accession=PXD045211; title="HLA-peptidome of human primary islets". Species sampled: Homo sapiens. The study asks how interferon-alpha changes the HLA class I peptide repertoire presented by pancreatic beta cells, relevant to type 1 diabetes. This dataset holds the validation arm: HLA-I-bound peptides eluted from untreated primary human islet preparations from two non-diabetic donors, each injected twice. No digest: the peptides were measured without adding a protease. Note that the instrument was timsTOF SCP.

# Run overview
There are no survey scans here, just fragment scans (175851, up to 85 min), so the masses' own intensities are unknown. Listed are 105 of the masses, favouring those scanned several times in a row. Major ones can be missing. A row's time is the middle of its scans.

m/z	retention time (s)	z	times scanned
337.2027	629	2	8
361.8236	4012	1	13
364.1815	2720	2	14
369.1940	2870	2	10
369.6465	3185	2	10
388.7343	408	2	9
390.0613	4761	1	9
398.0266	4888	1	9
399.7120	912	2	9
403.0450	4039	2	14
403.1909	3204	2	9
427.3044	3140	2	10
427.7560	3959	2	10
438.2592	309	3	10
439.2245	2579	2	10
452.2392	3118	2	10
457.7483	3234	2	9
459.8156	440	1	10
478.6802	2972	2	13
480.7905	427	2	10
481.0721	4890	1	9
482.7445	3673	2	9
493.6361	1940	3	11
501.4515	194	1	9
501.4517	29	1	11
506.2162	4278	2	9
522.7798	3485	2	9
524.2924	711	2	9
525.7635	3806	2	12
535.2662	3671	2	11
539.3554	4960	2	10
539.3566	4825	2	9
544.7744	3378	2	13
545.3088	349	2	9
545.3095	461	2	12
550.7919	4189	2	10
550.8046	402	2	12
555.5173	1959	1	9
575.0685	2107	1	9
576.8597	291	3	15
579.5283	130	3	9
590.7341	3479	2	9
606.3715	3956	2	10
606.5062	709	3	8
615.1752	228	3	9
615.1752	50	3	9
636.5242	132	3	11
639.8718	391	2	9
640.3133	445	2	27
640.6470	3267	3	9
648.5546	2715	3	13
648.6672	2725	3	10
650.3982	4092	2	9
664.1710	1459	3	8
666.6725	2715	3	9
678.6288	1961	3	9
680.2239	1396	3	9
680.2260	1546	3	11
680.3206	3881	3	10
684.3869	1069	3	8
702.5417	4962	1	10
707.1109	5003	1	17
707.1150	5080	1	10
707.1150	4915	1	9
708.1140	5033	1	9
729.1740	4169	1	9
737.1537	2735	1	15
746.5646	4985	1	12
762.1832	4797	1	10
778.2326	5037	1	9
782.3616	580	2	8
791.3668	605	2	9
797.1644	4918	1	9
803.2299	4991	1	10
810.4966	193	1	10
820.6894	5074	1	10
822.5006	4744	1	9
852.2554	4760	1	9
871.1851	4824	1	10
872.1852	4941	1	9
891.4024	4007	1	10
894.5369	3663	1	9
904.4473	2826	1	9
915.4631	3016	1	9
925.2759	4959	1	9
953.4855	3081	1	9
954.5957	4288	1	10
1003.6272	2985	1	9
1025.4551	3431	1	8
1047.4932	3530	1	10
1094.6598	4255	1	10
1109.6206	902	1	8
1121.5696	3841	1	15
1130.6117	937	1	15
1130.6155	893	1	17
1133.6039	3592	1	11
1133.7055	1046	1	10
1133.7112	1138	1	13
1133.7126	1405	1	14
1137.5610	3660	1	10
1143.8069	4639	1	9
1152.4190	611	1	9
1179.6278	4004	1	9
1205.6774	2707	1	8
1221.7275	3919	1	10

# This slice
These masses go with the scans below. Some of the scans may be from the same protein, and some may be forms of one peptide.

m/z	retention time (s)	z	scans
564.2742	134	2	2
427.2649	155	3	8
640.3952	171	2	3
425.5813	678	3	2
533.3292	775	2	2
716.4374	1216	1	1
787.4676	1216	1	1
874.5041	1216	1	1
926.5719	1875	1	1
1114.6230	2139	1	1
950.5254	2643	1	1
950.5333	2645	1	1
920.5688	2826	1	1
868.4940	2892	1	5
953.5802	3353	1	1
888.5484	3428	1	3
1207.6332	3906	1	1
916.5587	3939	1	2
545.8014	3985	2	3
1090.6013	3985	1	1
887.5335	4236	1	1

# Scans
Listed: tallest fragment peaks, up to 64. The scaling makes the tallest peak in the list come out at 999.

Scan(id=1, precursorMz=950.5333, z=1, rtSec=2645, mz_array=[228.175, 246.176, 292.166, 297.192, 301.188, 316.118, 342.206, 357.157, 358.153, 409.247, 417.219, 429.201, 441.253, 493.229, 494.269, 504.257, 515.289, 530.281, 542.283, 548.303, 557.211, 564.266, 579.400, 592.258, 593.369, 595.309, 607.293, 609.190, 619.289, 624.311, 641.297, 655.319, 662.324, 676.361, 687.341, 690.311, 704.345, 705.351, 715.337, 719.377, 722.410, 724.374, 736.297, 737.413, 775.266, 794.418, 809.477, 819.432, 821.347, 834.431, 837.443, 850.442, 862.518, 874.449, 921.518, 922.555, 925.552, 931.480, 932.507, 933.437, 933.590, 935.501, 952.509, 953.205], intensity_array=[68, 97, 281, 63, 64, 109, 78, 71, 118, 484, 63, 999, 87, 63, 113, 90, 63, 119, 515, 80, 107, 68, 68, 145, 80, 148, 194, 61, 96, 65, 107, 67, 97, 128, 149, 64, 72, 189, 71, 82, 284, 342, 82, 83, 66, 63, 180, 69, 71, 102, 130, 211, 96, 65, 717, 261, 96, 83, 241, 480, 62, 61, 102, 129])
Annotated peaks:
  409.247 y3 +YKV
  593.369 y5 +AI
  722.410 y6 +E
  837.443 y7 +D
  429.201 b4
  542.283 b5 +I
  705.351 b6 +Y
  228.175 y2-H2O
  819.432 y7-H2O
  687.341 b6-H2O
  932.507 precursor-H2O
  316.118 DEA internal
Best hit: LDEAIYKV
Est. probability: 99%
From: Dynein regulatory complex protein 10 (IQCD, Q96DY2)

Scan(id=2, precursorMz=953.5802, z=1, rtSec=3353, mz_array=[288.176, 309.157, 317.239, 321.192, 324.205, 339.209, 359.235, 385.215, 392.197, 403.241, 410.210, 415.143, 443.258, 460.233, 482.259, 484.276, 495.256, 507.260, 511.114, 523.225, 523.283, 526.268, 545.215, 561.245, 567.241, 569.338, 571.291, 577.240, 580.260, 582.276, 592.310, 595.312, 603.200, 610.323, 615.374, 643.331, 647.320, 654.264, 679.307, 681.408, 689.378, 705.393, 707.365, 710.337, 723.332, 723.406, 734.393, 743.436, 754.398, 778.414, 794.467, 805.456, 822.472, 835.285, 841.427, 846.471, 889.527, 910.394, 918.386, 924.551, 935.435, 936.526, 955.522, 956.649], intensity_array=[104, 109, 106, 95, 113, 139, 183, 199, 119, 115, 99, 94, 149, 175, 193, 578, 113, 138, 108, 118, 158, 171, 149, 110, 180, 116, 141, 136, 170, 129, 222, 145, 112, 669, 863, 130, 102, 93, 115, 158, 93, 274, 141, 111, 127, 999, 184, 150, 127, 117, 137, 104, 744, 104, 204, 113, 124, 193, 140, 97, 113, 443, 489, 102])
Annotated peaks:
  615.374 y6
  743.436 y7 +Q
  339.209 b3 +LPQ
  523.283 b5 +PS
  610.323 b6 +S
  723.406 b7 +I
  822.472 b8 +V
  592.310 b6-H2O
  705.393 b7-H2O
  805.456 b8-NH3
  936.526 precursor-NH3
  385.215 PSSI internal
  410.210 PQPS internal
  484.276 PSSIV internal
Best hit: LPQPSSIVL
Est. probability: 99%
From: Zinc finger CCHC domain-containing protein 8 (ZCCHC8, Q6NZY4)

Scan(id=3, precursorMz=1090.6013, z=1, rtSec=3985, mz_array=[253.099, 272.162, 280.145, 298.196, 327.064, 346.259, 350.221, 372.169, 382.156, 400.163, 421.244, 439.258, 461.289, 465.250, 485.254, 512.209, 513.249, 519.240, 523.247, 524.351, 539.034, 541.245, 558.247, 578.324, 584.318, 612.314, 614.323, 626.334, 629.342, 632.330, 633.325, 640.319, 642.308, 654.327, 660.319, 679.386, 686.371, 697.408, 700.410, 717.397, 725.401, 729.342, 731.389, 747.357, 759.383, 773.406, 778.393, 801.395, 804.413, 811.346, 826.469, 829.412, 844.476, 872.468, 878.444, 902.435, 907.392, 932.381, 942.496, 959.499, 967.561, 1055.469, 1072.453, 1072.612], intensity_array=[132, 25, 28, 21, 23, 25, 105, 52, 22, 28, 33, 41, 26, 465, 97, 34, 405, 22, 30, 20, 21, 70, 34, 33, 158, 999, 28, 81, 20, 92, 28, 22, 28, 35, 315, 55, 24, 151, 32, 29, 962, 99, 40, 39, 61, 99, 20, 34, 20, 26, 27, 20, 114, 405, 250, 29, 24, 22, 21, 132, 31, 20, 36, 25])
Annotated peaks:
  878.444 y7
  350.221 b3 +VIH
  465.250 b4 +D
  612.314 b5 +F
  725.401 b6 +L
  872.468 b7 +F
  959.499 b8 +S
  584.318 a5
  697.408 a6
  844.476 a7
  400.163 HDF internal
  513.249 IHDF internal
Best hit: VIHDFLFSL
Est. probability: 99%
From: FAS-associated factor 2 (FAF2, Q96CS3)

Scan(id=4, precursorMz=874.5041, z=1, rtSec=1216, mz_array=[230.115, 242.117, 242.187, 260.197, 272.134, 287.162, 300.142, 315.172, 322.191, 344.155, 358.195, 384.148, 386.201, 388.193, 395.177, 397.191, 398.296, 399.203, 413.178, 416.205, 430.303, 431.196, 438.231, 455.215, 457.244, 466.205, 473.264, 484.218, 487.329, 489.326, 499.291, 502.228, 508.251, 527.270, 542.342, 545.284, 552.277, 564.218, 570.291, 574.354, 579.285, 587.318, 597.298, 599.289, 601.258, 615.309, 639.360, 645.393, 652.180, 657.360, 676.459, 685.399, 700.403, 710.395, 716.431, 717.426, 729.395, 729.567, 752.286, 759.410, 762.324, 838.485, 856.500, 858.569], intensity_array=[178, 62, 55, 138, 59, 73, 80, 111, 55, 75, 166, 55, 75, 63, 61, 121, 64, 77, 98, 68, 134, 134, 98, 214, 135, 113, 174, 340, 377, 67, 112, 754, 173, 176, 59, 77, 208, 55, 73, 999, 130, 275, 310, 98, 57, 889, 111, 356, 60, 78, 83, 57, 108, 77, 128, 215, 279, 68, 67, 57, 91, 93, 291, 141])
Annotated peaks:
  260.197 y2 +LK
  430.303 y4 +GL
  487.329 y5 +G
  574.354 y6 +S
  645.393 y7 +A
  716.431 y8 +A
  230.115 b3 +SAA
  502.228 b7
  615.309 b8 +L
  242.187 y2-H2O
  484.218 b7-H2O
  597.298 b8-H2O
  710.395 b9-H2O
  587.318 a8
  856.500 precursor-H2O
  315.172 SGGL internal
Best hit: SAAASGGLLK
Est. probability: 99%
From: Deubiquitinating protein VCPIP1 (VCPIP1, Q96JH7)

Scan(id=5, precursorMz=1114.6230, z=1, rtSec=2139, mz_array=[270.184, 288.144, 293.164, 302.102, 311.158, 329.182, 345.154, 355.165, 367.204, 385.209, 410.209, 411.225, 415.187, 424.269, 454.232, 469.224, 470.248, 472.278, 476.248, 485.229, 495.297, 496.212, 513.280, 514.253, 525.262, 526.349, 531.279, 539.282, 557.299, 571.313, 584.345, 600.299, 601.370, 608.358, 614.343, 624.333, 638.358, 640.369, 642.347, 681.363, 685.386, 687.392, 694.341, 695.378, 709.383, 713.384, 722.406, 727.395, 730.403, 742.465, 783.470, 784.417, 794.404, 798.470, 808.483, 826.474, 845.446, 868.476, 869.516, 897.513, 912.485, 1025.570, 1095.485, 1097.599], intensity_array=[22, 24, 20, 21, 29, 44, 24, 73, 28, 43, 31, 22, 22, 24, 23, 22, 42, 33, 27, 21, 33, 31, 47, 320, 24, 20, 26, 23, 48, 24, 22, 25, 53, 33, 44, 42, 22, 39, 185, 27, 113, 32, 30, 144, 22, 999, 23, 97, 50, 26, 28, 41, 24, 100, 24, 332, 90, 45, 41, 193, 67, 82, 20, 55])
Annotated peaks:
  601.370 y6
  730.403 y7 +E
  845.446 y8 +D
  270.184 b3 +GLV
  385.209 b4 +D
  514.253 b5 +E
  642.347 b6 +K
  713.384 b7 +A
  826.474 b8 +L
  897.513 b9 +A
  1025.570 b10 +Q
  584.345 y6-NH3
  624.333 b6-H2O
  695.378 b7-H2O
  685.386 a7
  798.470 a8
  869.516 a9
  1097.599 precursor-NH3
  329.182 EKA internal
Best hit: GLVDEKALAQA
Est. probability: 99%
From: C-terminal-binding protein 2 (CTBP2, P56545) (or a close relative)

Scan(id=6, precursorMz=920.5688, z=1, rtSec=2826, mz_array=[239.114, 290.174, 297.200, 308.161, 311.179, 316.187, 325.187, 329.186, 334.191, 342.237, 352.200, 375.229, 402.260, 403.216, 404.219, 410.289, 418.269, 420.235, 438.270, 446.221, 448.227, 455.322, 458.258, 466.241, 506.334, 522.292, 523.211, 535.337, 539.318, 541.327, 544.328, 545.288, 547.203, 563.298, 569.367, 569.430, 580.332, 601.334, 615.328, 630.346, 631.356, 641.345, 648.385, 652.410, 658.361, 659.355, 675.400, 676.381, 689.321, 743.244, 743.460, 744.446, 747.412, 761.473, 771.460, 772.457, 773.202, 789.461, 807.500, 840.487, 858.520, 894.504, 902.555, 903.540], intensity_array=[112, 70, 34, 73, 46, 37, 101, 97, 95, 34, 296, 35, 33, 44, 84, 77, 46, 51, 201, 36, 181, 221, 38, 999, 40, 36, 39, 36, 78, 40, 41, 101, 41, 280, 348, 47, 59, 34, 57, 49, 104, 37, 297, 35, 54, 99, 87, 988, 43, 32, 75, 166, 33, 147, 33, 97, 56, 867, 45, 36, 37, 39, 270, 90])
Annotated peaks:
  455.322 y4
  569.367 y5 +N
  239.114 b2 +HT
  352.200 b3 +I
  466.241 b4 +N
  563.298 b5 +P
  676.381 b6 +I
  789.461 b7 +L
  448.227 b4-H2O
  545.288 b5-H2O
  658.361 b6-H2O
  659.355 b6-NH3
  771.460 b7-H2O
  648.385 a6
  761.473 a7
  902.555 precursor-H2O
  903.540 precursor-NH3
  325.187 INP internal
  329.186 TIN internal
  438.270 INPI internal
Best hit: HTINPILL
Est. probability: 99%
From: Fatty acid CoA ligase Acsl3 (ACSL3, O95573)

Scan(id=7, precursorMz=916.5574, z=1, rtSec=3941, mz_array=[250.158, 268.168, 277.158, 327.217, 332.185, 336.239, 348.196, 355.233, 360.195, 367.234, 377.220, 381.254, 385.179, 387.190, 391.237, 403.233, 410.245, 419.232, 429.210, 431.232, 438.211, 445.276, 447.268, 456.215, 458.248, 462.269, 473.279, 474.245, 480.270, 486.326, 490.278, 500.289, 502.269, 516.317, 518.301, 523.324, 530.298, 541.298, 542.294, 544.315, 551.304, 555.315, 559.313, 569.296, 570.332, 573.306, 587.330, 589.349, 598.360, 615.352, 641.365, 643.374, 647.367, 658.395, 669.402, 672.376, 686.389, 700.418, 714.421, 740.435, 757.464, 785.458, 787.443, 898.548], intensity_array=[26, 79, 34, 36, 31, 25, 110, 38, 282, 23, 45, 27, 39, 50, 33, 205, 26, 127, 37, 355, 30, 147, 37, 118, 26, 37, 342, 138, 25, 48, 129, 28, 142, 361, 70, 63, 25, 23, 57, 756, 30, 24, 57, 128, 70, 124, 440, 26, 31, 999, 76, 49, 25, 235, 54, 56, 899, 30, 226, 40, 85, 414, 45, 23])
Annotated peaks:
  486.326 y5
  268.168 b3 +APV
  431.232 b4 +Y
  544.315 b5 +L
  615.352 b6 +A
  686.389 b7 +A
  785.458 b8 +V
  355.233 y4-H2O
  403.233 a4
  516.317 a5
  658.395 a7
  757.464 a8
  898.548 precursor-H2O
  277.158 YL internal
  348.196 YLA internal
  360.195 PVY internal
  419.232 YLAA internal
  447.268 VYLA internal
  473.279 PVYL internal
Best hit: APVYLAAVL
Est. probability: 90%
Alternatives: APVYLAAVI (prob. 5%)
The sequence fits with Ile and with Leu.
From: Histone H2A type 2-B (H2AC21, Q8IUE6) (or a close relative)

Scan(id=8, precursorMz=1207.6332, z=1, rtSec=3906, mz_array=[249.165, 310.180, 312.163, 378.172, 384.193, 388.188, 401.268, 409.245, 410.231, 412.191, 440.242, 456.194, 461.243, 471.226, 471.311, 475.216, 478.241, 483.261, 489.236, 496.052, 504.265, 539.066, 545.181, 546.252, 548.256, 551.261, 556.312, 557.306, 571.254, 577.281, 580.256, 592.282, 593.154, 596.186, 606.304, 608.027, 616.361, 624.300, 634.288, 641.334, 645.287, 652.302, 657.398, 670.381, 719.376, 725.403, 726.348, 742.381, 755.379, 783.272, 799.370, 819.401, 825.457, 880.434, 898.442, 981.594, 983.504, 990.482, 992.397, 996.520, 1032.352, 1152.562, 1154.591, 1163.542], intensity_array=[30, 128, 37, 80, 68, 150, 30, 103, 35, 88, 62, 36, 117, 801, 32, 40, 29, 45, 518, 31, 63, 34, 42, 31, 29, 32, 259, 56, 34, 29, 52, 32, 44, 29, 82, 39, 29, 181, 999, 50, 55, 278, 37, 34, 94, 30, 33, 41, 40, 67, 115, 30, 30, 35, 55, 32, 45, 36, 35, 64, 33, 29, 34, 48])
Annotated peaks:
  310.180 y2 +YK
  409.245 y3 +V
  556.312 y4 +F
  719.376 y5 +Y
  983.504 y7 +YT
  388.188 b3 +[Gln->pyro-Glu]-QIY
  489.236 b4 +T
  652.302 b5 +Y
  799.370 b6 +F
  898.442 b7 +V
  471.226 b4-H2O
  634.288 b5-H2O
  880.434 b7-H2O
  461.243 a4
  624.300 a5
  412.191 TYF internal
  557.306 y4 13C
Best hit: [Gln->pyro-Glu]-QIYTYFVYK
Est. probability: 90%
From: Translocation protein SEC63 homolog (SEC63, Q9UGP8)

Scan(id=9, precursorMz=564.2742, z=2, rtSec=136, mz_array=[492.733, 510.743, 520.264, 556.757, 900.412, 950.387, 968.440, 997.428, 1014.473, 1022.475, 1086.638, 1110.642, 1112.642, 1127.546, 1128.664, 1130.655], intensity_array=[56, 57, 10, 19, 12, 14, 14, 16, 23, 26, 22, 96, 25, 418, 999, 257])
Annotated peaks:
  520.264 y4
  900.412 y7 +NEH
  1127.546 precursor
Best hit: NLNEHNHHL
Est. probability: 90%
From: C-terminal-binding protein 2 (CTBP2, P56545)

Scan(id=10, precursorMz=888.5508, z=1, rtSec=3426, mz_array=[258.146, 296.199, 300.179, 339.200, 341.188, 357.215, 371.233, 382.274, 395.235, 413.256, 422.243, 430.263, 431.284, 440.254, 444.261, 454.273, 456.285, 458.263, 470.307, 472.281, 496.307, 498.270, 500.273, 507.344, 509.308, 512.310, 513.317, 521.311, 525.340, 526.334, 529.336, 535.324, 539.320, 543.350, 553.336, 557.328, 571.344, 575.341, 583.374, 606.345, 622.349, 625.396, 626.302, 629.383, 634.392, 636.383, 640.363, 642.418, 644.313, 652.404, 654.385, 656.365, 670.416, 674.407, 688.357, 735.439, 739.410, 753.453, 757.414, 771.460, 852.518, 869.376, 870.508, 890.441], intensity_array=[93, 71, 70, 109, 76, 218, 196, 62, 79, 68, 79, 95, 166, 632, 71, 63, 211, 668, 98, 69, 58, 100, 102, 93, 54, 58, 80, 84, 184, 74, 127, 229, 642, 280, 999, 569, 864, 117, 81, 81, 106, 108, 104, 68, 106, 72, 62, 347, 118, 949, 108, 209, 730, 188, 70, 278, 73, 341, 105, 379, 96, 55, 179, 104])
Annotated peaks:
  431.284 y4
  575.341 y6 +GS
  674.407 y7 +V
  371.233 b4
  458.263 b5 +S
  571.344 b6 +L
  670.416 b7 +V
  771.460 b8 +T
  557.328 y6-H2O
  440.254 b5-H2O
  553.336 b6-H2O
  652.404 b7-H2O
  753.453 b8-H2O
  430.263 a5
  543.350 a6
  642.418 a7
  258.146 TVG internal
  357.215 VGSL internal
Best hit: ITVGSLVTV
Est. probability: 95%
From: Translocation protein SEC63 homolog (SEC63, Q9UGP8)

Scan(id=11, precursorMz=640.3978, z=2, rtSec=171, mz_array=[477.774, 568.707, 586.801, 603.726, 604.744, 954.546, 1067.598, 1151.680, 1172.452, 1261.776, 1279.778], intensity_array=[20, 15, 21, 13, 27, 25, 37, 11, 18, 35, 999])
Annotated peaks:
  954.546 y8
  477.774 y8++
  1067.598 y9 +L
  1279.778 precursor
Best hit: VLLPKKTESHK
Est. probability: 60%
Alternatives: anything else (prob. 40%)
From: Histone H2A type 2-B (H2AC21, Q8IUE6) (or a close relative), if the peptide is right

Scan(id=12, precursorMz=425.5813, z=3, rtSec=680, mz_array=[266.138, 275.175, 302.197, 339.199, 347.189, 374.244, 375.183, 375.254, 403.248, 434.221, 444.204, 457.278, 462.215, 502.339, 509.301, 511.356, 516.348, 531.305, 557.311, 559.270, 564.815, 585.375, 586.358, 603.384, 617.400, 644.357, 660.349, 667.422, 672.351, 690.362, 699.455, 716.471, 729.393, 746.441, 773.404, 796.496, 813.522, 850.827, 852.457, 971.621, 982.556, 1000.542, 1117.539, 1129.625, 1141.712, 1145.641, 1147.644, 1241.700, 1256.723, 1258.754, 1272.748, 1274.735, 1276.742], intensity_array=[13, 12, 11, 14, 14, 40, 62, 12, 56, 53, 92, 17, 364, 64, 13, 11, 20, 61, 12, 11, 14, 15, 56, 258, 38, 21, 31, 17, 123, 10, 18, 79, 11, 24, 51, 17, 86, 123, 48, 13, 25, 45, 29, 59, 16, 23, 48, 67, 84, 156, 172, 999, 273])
Annotated peaks:
  502.339 y4
  603.384 y5 +T
  302.197 y5++
  716.471 y6 +I
  813.522 y7 +P
  509.301 y9++ +GM[Oxidation]
  462.215 b4
  559.270 b5 +P
  672.351 b6 +I
  773.404 b7 +T
  585.375 y5-H2O
  586.358 y5-NH3
  699.455 y6-NH3
  796.496 y7-NH3
  1000.542 y9-NH3
  1129.625 y10-NH3
  564.815 y10-H2O++
  444.204 b4-H2O
  644.357 a6
  1274.735 precursor
Best hit: KEGM[Oxidation]PITLTIR
Est. probability: 85%
Alternatives: anything else (prob. 15%)
From: 1-phosphatidylinositol 4,5-bisphosphate phosphodiesterase zeta-1 (PLCZ1, Q86YW0)

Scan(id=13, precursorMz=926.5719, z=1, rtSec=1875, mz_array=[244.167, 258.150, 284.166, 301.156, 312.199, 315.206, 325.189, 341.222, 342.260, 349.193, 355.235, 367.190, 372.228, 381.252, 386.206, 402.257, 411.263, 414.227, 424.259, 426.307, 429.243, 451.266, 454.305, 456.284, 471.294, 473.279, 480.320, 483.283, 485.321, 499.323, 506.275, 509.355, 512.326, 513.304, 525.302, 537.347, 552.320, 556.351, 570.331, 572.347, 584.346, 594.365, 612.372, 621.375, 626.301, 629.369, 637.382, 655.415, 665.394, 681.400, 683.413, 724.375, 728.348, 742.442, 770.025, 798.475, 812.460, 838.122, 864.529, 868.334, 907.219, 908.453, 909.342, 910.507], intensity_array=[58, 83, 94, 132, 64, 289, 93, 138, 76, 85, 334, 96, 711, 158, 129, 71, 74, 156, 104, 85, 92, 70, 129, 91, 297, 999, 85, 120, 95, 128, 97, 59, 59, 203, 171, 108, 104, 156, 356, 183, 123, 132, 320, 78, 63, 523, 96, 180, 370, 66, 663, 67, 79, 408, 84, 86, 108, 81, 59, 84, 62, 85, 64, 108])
Annotated peaks:
  244.167 y2 +PK
  315.206 y3 +A
  372.228 y4 +G
  473.279 y5 +T
  572.347 y6 +V
  629.369 y7 +G
  742.442 y8 +L
  355.235 b4
  454.305 b5 +V
  612.372 b7 +TG
  683.413 b8 +A
  537.347 b6-H2O
  594.365 b7-H2O
  665.394 b8-H2O
  426.307 a5
  655.415 a8
  258.150 GVT internal
Best hit: ALLGVTGAPK
Est. probability: 99%
From: Deubiquitinating protein VCPIP1 (VCPIP1, Q96JH7)

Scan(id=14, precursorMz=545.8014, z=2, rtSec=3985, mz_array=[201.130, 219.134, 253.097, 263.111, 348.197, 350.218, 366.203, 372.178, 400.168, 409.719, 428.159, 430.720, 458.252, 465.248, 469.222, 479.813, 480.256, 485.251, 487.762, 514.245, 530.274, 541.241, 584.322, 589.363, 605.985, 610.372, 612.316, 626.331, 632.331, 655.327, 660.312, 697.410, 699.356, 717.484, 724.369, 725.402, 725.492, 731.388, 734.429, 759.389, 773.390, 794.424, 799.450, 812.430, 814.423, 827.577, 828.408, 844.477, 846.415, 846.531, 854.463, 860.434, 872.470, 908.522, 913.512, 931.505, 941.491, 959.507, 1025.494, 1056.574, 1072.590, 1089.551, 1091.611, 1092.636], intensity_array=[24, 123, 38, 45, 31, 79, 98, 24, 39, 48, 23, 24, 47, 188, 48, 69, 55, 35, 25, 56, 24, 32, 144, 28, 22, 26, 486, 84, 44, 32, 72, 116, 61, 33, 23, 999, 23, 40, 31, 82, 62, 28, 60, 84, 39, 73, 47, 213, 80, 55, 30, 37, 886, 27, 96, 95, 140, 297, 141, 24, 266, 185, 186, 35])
The same neutral mass as scan 3, at another charge and at about the same time. Shared peaks include that scan's b3, b4, b5, b6, b7 and b8.
Annotated peaks:
  219.134 y2 +SL
  366.203 y3 +F
  350.218 b3 +VIH
  465.248 b4 +D
  612.316 b5 +F
  725.402 b6 +L
  872.470 b7 +F
  959.507 b8 +S
  480.256 b8++
  348.197 y3-H2O
  860.434 y7-H2O
  430.720 y7-H2O++
  854.463 b7-H2O
  941.491 b8-H2O
  584.322 a5
  697.410 a6
  844.477 a7
  931.505 a8
  253.097 HD internal
  400.168 HDF internal
Best hit: VIHDFLFSL
Est. probability: 99%
From: FAS-associated factor 2 (FAF2, Q96CS3)

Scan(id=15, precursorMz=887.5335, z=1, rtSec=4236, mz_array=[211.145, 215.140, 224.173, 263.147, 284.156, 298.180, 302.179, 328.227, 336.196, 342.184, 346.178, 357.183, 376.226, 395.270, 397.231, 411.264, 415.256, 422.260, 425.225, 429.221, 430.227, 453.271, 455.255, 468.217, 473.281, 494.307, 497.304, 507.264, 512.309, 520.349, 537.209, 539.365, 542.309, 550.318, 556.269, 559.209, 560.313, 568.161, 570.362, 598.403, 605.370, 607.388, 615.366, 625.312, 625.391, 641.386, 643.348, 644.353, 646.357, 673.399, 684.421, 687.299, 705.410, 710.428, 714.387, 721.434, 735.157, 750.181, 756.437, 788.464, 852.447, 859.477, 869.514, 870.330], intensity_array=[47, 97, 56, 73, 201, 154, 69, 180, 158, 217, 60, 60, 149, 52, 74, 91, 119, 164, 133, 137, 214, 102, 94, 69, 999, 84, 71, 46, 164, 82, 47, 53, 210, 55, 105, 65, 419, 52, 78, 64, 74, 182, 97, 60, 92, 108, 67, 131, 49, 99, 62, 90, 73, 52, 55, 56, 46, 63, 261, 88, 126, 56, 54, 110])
Annotated peaks:
  263.147 y2 +ML
  376.226 y3 +L
  473.281 y4 +P
  560.313 y5 +S
  673.399 y6 +I
  215.140 b2 +TL
  328.227 b3 +I
  415.256 b4 +S
  512.309 b5 +P
  625.391 b6 +L
  756.437 b7 +M
  542.309 y5-H2O
  607.388 b6-H2O
  869.514 precursor-H2O
  211.145 PL internal
  298.180 ISP internal
  342.184 PLM internal
  411.264 LISP internal
  429.221 SPLM internal
Best hit: TLISPLML
Est. probability: 95%
From: Lysine-specific demethylase 4A (KDM4A, O75164)

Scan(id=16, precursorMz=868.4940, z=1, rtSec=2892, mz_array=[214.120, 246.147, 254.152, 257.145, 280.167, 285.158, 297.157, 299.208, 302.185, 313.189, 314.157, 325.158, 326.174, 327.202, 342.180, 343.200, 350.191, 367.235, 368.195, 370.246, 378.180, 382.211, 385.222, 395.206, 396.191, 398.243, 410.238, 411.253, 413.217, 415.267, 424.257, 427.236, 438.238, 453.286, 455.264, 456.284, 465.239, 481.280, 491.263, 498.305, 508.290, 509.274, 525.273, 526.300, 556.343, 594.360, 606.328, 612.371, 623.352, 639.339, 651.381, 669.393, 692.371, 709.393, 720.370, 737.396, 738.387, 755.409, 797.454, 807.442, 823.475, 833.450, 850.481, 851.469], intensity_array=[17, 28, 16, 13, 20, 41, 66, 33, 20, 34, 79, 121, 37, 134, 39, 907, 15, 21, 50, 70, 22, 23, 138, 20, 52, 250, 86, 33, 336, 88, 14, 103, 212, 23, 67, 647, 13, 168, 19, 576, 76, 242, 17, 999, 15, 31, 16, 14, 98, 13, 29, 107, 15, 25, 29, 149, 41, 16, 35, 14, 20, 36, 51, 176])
Annotated peaks:
  246.147 y2 +NI
  343.200 y3 +P
  456.284 y4 +L
  612.371 y6 +GV
  669.393 y7 +G
  797.454 y8 +Q
  413.217 b5
  526.300 b6 +L
  623.352 b7 +P
  737.396 b8 +N
  395.206 b5-H2O
  396.191 b5-NH3
  508.290 b6-H2O
  509.274 b6-NH3
  606.328 b7-NH3
  720.370 b8-NH3
  385.222 a5
  498.305 a6
  709.393 a8
  850.481 precursor-H2O
  851.469 precursor-NH3
  214.120 GGV internal
  327.202 GGVL internal
  342.180 QGGV internal
  367.235 GVLP internal
  424.257 VLPN internal
  738.387 b8 13C
Best hit: AQGGVLPNI
Est. probability: 95%
From: Histone H2A type 2-B (H2AC21, Q8IUE6) (or a close relative)

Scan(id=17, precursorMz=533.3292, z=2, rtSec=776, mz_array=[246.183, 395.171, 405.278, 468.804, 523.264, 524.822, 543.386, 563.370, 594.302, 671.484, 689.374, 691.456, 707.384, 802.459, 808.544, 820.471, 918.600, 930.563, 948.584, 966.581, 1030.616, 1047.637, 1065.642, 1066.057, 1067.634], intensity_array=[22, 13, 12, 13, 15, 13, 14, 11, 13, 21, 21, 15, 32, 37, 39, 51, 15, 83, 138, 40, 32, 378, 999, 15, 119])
Annotated peaks:
  246.183 y2 +KV
  543.386 y5 +ALL
  671.484 y6 +K
  808.544 y7 +H
  468.804 y8++ +Q
  395.171 b3 +EQH
  523.264 b4 +K
  594.302 b5 +A
  707.384 b6 +L
  820.471 b7 +L
  689.374 b6-H2O
  802.459 b7-H2O
  930.563 b8-H2O
  524.822 precursor-NH3++
  1065.642 precursor
Best hit: EQHKALLKV
Est. probability: 99%
From: mRNA export factor GLE1 (GLE1, Q53GS7)

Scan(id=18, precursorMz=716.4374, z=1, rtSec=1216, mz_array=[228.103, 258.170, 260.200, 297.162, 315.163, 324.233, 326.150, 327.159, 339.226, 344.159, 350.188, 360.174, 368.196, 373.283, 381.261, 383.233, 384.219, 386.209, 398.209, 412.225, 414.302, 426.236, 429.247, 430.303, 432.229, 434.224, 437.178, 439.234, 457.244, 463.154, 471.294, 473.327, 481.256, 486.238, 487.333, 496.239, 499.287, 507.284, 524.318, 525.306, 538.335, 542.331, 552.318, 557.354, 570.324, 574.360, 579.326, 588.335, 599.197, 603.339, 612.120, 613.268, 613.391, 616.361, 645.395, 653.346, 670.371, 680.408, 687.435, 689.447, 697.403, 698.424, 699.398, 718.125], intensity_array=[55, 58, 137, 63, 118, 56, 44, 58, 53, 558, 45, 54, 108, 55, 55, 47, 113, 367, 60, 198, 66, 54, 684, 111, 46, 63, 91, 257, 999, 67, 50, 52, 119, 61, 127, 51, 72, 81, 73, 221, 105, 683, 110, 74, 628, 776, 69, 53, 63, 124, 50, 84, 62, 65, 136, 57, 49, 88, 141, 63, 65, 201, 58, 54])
Against scan 4, the neutral mass is about 158.07 Da lighter. The peaks in common include scan 4's y2, y4, y5, y6 and y7. Shifted by that mass: that scan's b7 to 344.159 (b5 here), b8 to 457.244 (b6 here).
Annotated peaks:
  260.200 y2 +LK
  373.283 y3 +L
  430.303 y4 +G
  487.333 y5 +G
  574.360 y6 +S
  645.395 y7 +A
  344.159 b5
  457.244 b6 +L
  570.324 b7 +L
  326.150 b5-H2O
  439.234 b6-H2O
  552.318 b7-H2O
  429.247 a6
  542.331 a7
  698.424 precursor-H2O
  699.398 precursor-NH3
  315.163 SGGL internal
Best hit: AASGGLLK
Est. probability: 98%
From: Deubiquitinating protein VCPIP1 (VCPIP1, Q96JH7)

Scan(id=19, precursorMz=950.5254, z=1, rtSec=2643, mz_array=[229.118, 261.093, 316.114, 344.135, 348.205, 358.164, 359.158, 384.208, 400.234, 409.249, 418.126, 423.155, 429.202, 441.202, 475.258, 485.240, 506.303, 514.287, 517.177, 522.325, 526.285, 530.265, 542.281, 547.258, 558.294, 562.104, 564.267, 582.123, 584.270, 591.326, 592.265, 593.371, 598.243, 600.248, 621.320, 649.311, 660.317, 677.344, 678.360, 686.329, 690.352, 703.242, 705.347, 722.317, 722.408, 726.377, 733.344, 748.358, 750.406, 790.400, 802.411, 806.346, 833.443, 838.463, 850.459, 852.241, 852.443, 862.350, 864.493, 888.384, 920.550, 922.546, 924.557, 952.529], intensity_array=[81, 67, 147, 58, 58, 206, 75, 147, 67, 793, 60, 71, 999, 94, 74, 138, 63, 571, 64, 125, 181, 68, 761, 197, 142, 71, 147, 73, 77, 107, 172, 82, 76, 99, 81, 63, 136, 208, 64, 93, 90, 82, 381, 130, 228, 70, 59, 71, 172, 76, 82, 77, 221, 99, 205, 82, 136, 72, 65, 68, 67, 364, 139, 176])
Same precursor as scan 1 and at about the same time. Recurring here: that scan's b4, b5, b6, y3, y5 and y6.
Annotated peaks:
  409.249 y3 +YKV
  522.325 y4 +I
  593.371 y5 +A
  722.408 y6 +E
  229.118 b2 +LD
  358.164 b3 +E
  429.202 b4 +A
  542.281 b5 +I
  705.347 b6 +Y
  833.443 b7 +K
  514.287 a5
  677.344 a6
  316.114 DEA internal
Best hit: LDEAIYKV
Est. probability: 99%
From: Dynein regulatory complex protein 10 (IQCD, Q96DY2)

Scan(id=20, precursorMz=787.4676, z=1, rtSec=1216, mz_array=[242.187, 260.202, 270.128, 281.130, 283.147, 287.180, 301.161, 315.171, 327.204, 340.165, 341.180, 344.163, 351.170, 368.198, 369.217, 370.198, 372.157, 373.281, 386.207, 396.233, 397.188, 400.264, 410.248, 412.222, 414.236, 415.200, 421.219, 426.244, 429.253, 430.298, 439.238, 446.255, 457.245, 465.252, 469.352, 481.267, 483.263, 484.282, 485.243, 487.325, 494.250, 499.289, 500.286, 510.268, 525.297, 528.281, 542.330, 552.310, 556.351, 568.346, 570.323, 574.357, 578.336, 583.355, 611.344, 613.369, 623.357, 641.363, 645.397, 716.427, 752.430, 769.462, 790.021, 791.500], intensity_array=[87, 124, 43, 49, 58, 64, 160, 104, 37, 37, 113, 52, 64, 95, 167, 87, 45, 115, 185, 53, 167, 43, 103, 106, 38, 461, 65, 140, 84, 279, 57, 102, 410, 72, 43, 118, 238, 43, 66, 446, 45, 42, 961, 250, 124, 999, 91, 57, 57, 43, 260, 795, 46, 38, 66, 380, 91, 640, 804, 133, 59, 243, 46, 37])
Relative to scan 18, the neutral mass is about 71.03 Da heavier. The peaks in common include scan 18's y2, y3, y4, y5, y6 and y7. Shifted by that mass: scan 18's b5 to 415.200 (b6 here), b6 to 528.281 (b7 here), b7 to 641.363 (b8 here).
Annotated peaks:
  260.202 y2 +LK
  373.281 y3 +L
  430.298 y4 +G
  487.325 y5 +G
  574.357 y6 +S
  645.397 y7 +A
  716.427 y8 +A
  415.200 b6
  528.281 b7 +L
  641.363 b8 +L
  242.187 y2-H2O
  556.351 y6-H2O
  283.147 b4-H2O
  340.165 b5-H2O
  397.188 b6-H2O
  510.268 b7-H2O
  623.357 b8-H2O
  500.286 a7
  613.369 a8
  769.462 precursor-H2O
  315.171 SGGL internal
Best hit: AAASGGLLK
Est. probability: 99%
From: Deubiquitinating protein VCPIP1 (VCPIP1, Q96JH7)

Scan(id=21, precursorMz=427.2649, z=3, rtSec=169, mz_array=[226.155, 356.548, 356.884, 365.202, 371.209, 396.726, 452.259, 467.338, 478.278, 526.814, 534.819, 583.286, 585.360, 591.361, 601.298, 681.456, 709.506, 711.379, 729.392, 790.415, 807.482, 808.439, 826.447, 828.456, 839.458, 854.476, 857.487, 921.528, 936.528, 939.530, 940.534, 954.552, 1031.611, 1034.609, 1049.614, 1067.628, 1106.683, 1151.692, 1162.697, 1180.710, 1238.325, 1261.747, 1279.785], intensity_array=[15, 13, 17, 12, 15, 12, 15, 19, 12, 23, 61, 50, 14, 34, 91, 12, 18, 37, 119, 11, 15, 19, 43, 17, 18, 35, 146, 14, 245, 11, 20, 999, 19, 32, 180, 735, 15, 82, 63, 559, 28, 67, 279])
Annotated peaks:
  371.209 y3 +SHK
  601.298 y5 +TE
  729.392 y6 +K
  365.202 y6++
  857.487 y7 +K
  954.552 y8 +P
  1067.628 y9 +L
  356.548 y9+++
  1180.710 y10 +L
  583.286 y5-H2O
  711.379 y6-H2O
  936.528 y8-H2O
  1049.614 y9-H2O
  1162.697 y10-H2O
  1279.785 precursor
  226.155 PK internal
  467.338 LPKK internal
Best hit: VLLPKKTESHK
Est. probability: 99%
From: Histone H2A type 2-B (H2AC21, Q8IUE6) (or a close relative)

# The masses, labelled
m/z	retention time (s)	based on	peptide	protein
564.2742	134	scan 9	NLNEHNHHL	CTBP2
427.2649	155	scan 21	VLLPKKTESHK	H2AC21 (or a close relative)
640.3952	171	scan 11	VLLPKKTESHK (uncertain)	H2AC21 (or a close relative), if the peptide is right
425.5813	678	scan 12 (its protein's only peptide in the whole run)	KEGM[Oxidation]PITLTIR	PLCZ1 (rests on one peptide)
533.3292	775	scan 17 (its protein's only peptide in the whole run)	EQHKALLKV	GLE1 (rests on one peptide)
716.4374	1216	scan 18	AASGGLLK	VCPIP1
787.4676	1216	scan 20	AAASGGLLK	VCPIP1
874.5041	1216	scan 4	SAAASGGLLK	VCPIP1
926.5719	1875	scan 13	ALLGVTGAPK	VCPIP1
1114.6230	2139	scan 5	GLVDEKALAQA	CTBP2 (or a close relative)
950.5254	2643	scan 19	LDEAIYKV	IQCD
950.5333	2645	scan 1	LDEAIYKV	IQCD
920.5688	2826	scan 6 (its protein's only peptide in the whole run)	HTINPILL	ACSL3 (rests on one peptide)
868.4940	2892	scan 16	AQGGVLPNI	H2AC21 (or a close relative)
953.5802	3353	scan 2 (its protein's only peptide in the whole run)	LPQPSSIVL	ZCCHC8 (rests on one peptide)
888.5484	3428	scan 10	ITVGSLVTV	SEC63
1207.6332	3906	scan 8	[Gln->pyro-Glu]-QIYTYFVYK	SEC63
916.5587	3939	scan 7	APVYLAAVL	H2AC21 (or a close relative)
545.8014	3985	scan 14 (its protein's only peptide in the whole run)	VIHDFLFSL	FAF2 (rests on one peptide)
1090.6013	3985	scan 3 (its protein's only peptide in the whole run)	VIHDFLFSL	FAF2 (rests on one peptide)
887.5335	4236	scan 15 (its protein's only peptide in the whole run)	TLISPLML	KDM4A (rests on one peptide)

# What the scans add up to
- Scans 4, 13, 18 and 20: 4 peptides of Deubiquitinating protein VCPIP1 (VCPIP1, Q96JH7). These scans cover residues 29-38 and 102-111 of its 1222 residues.
- Scans 5 and 9: 2 peptides of C-terminal-binding protein 2 (CTBP2, P56545). These scans cover residues 244-252 and 274-284 of its 445 residues. 1 of the peptides could also come from a close relative.
- Scans 7, 16 and 21: 3 peptides of Histone H2A type 2-B (H2AC21, Q8IUE6). These scans cover residues 48-56, 104-112 and 115-125 of its 130 residues. Each could also come from a close relative. Scan 11 may belong here too.
- Scans 8 and 10: 2 peptides of Translocation protein SEC63 homolog (SEC63, Q9UGP8). These scans cover residues 229-237 and 462-470 of its 760 residues.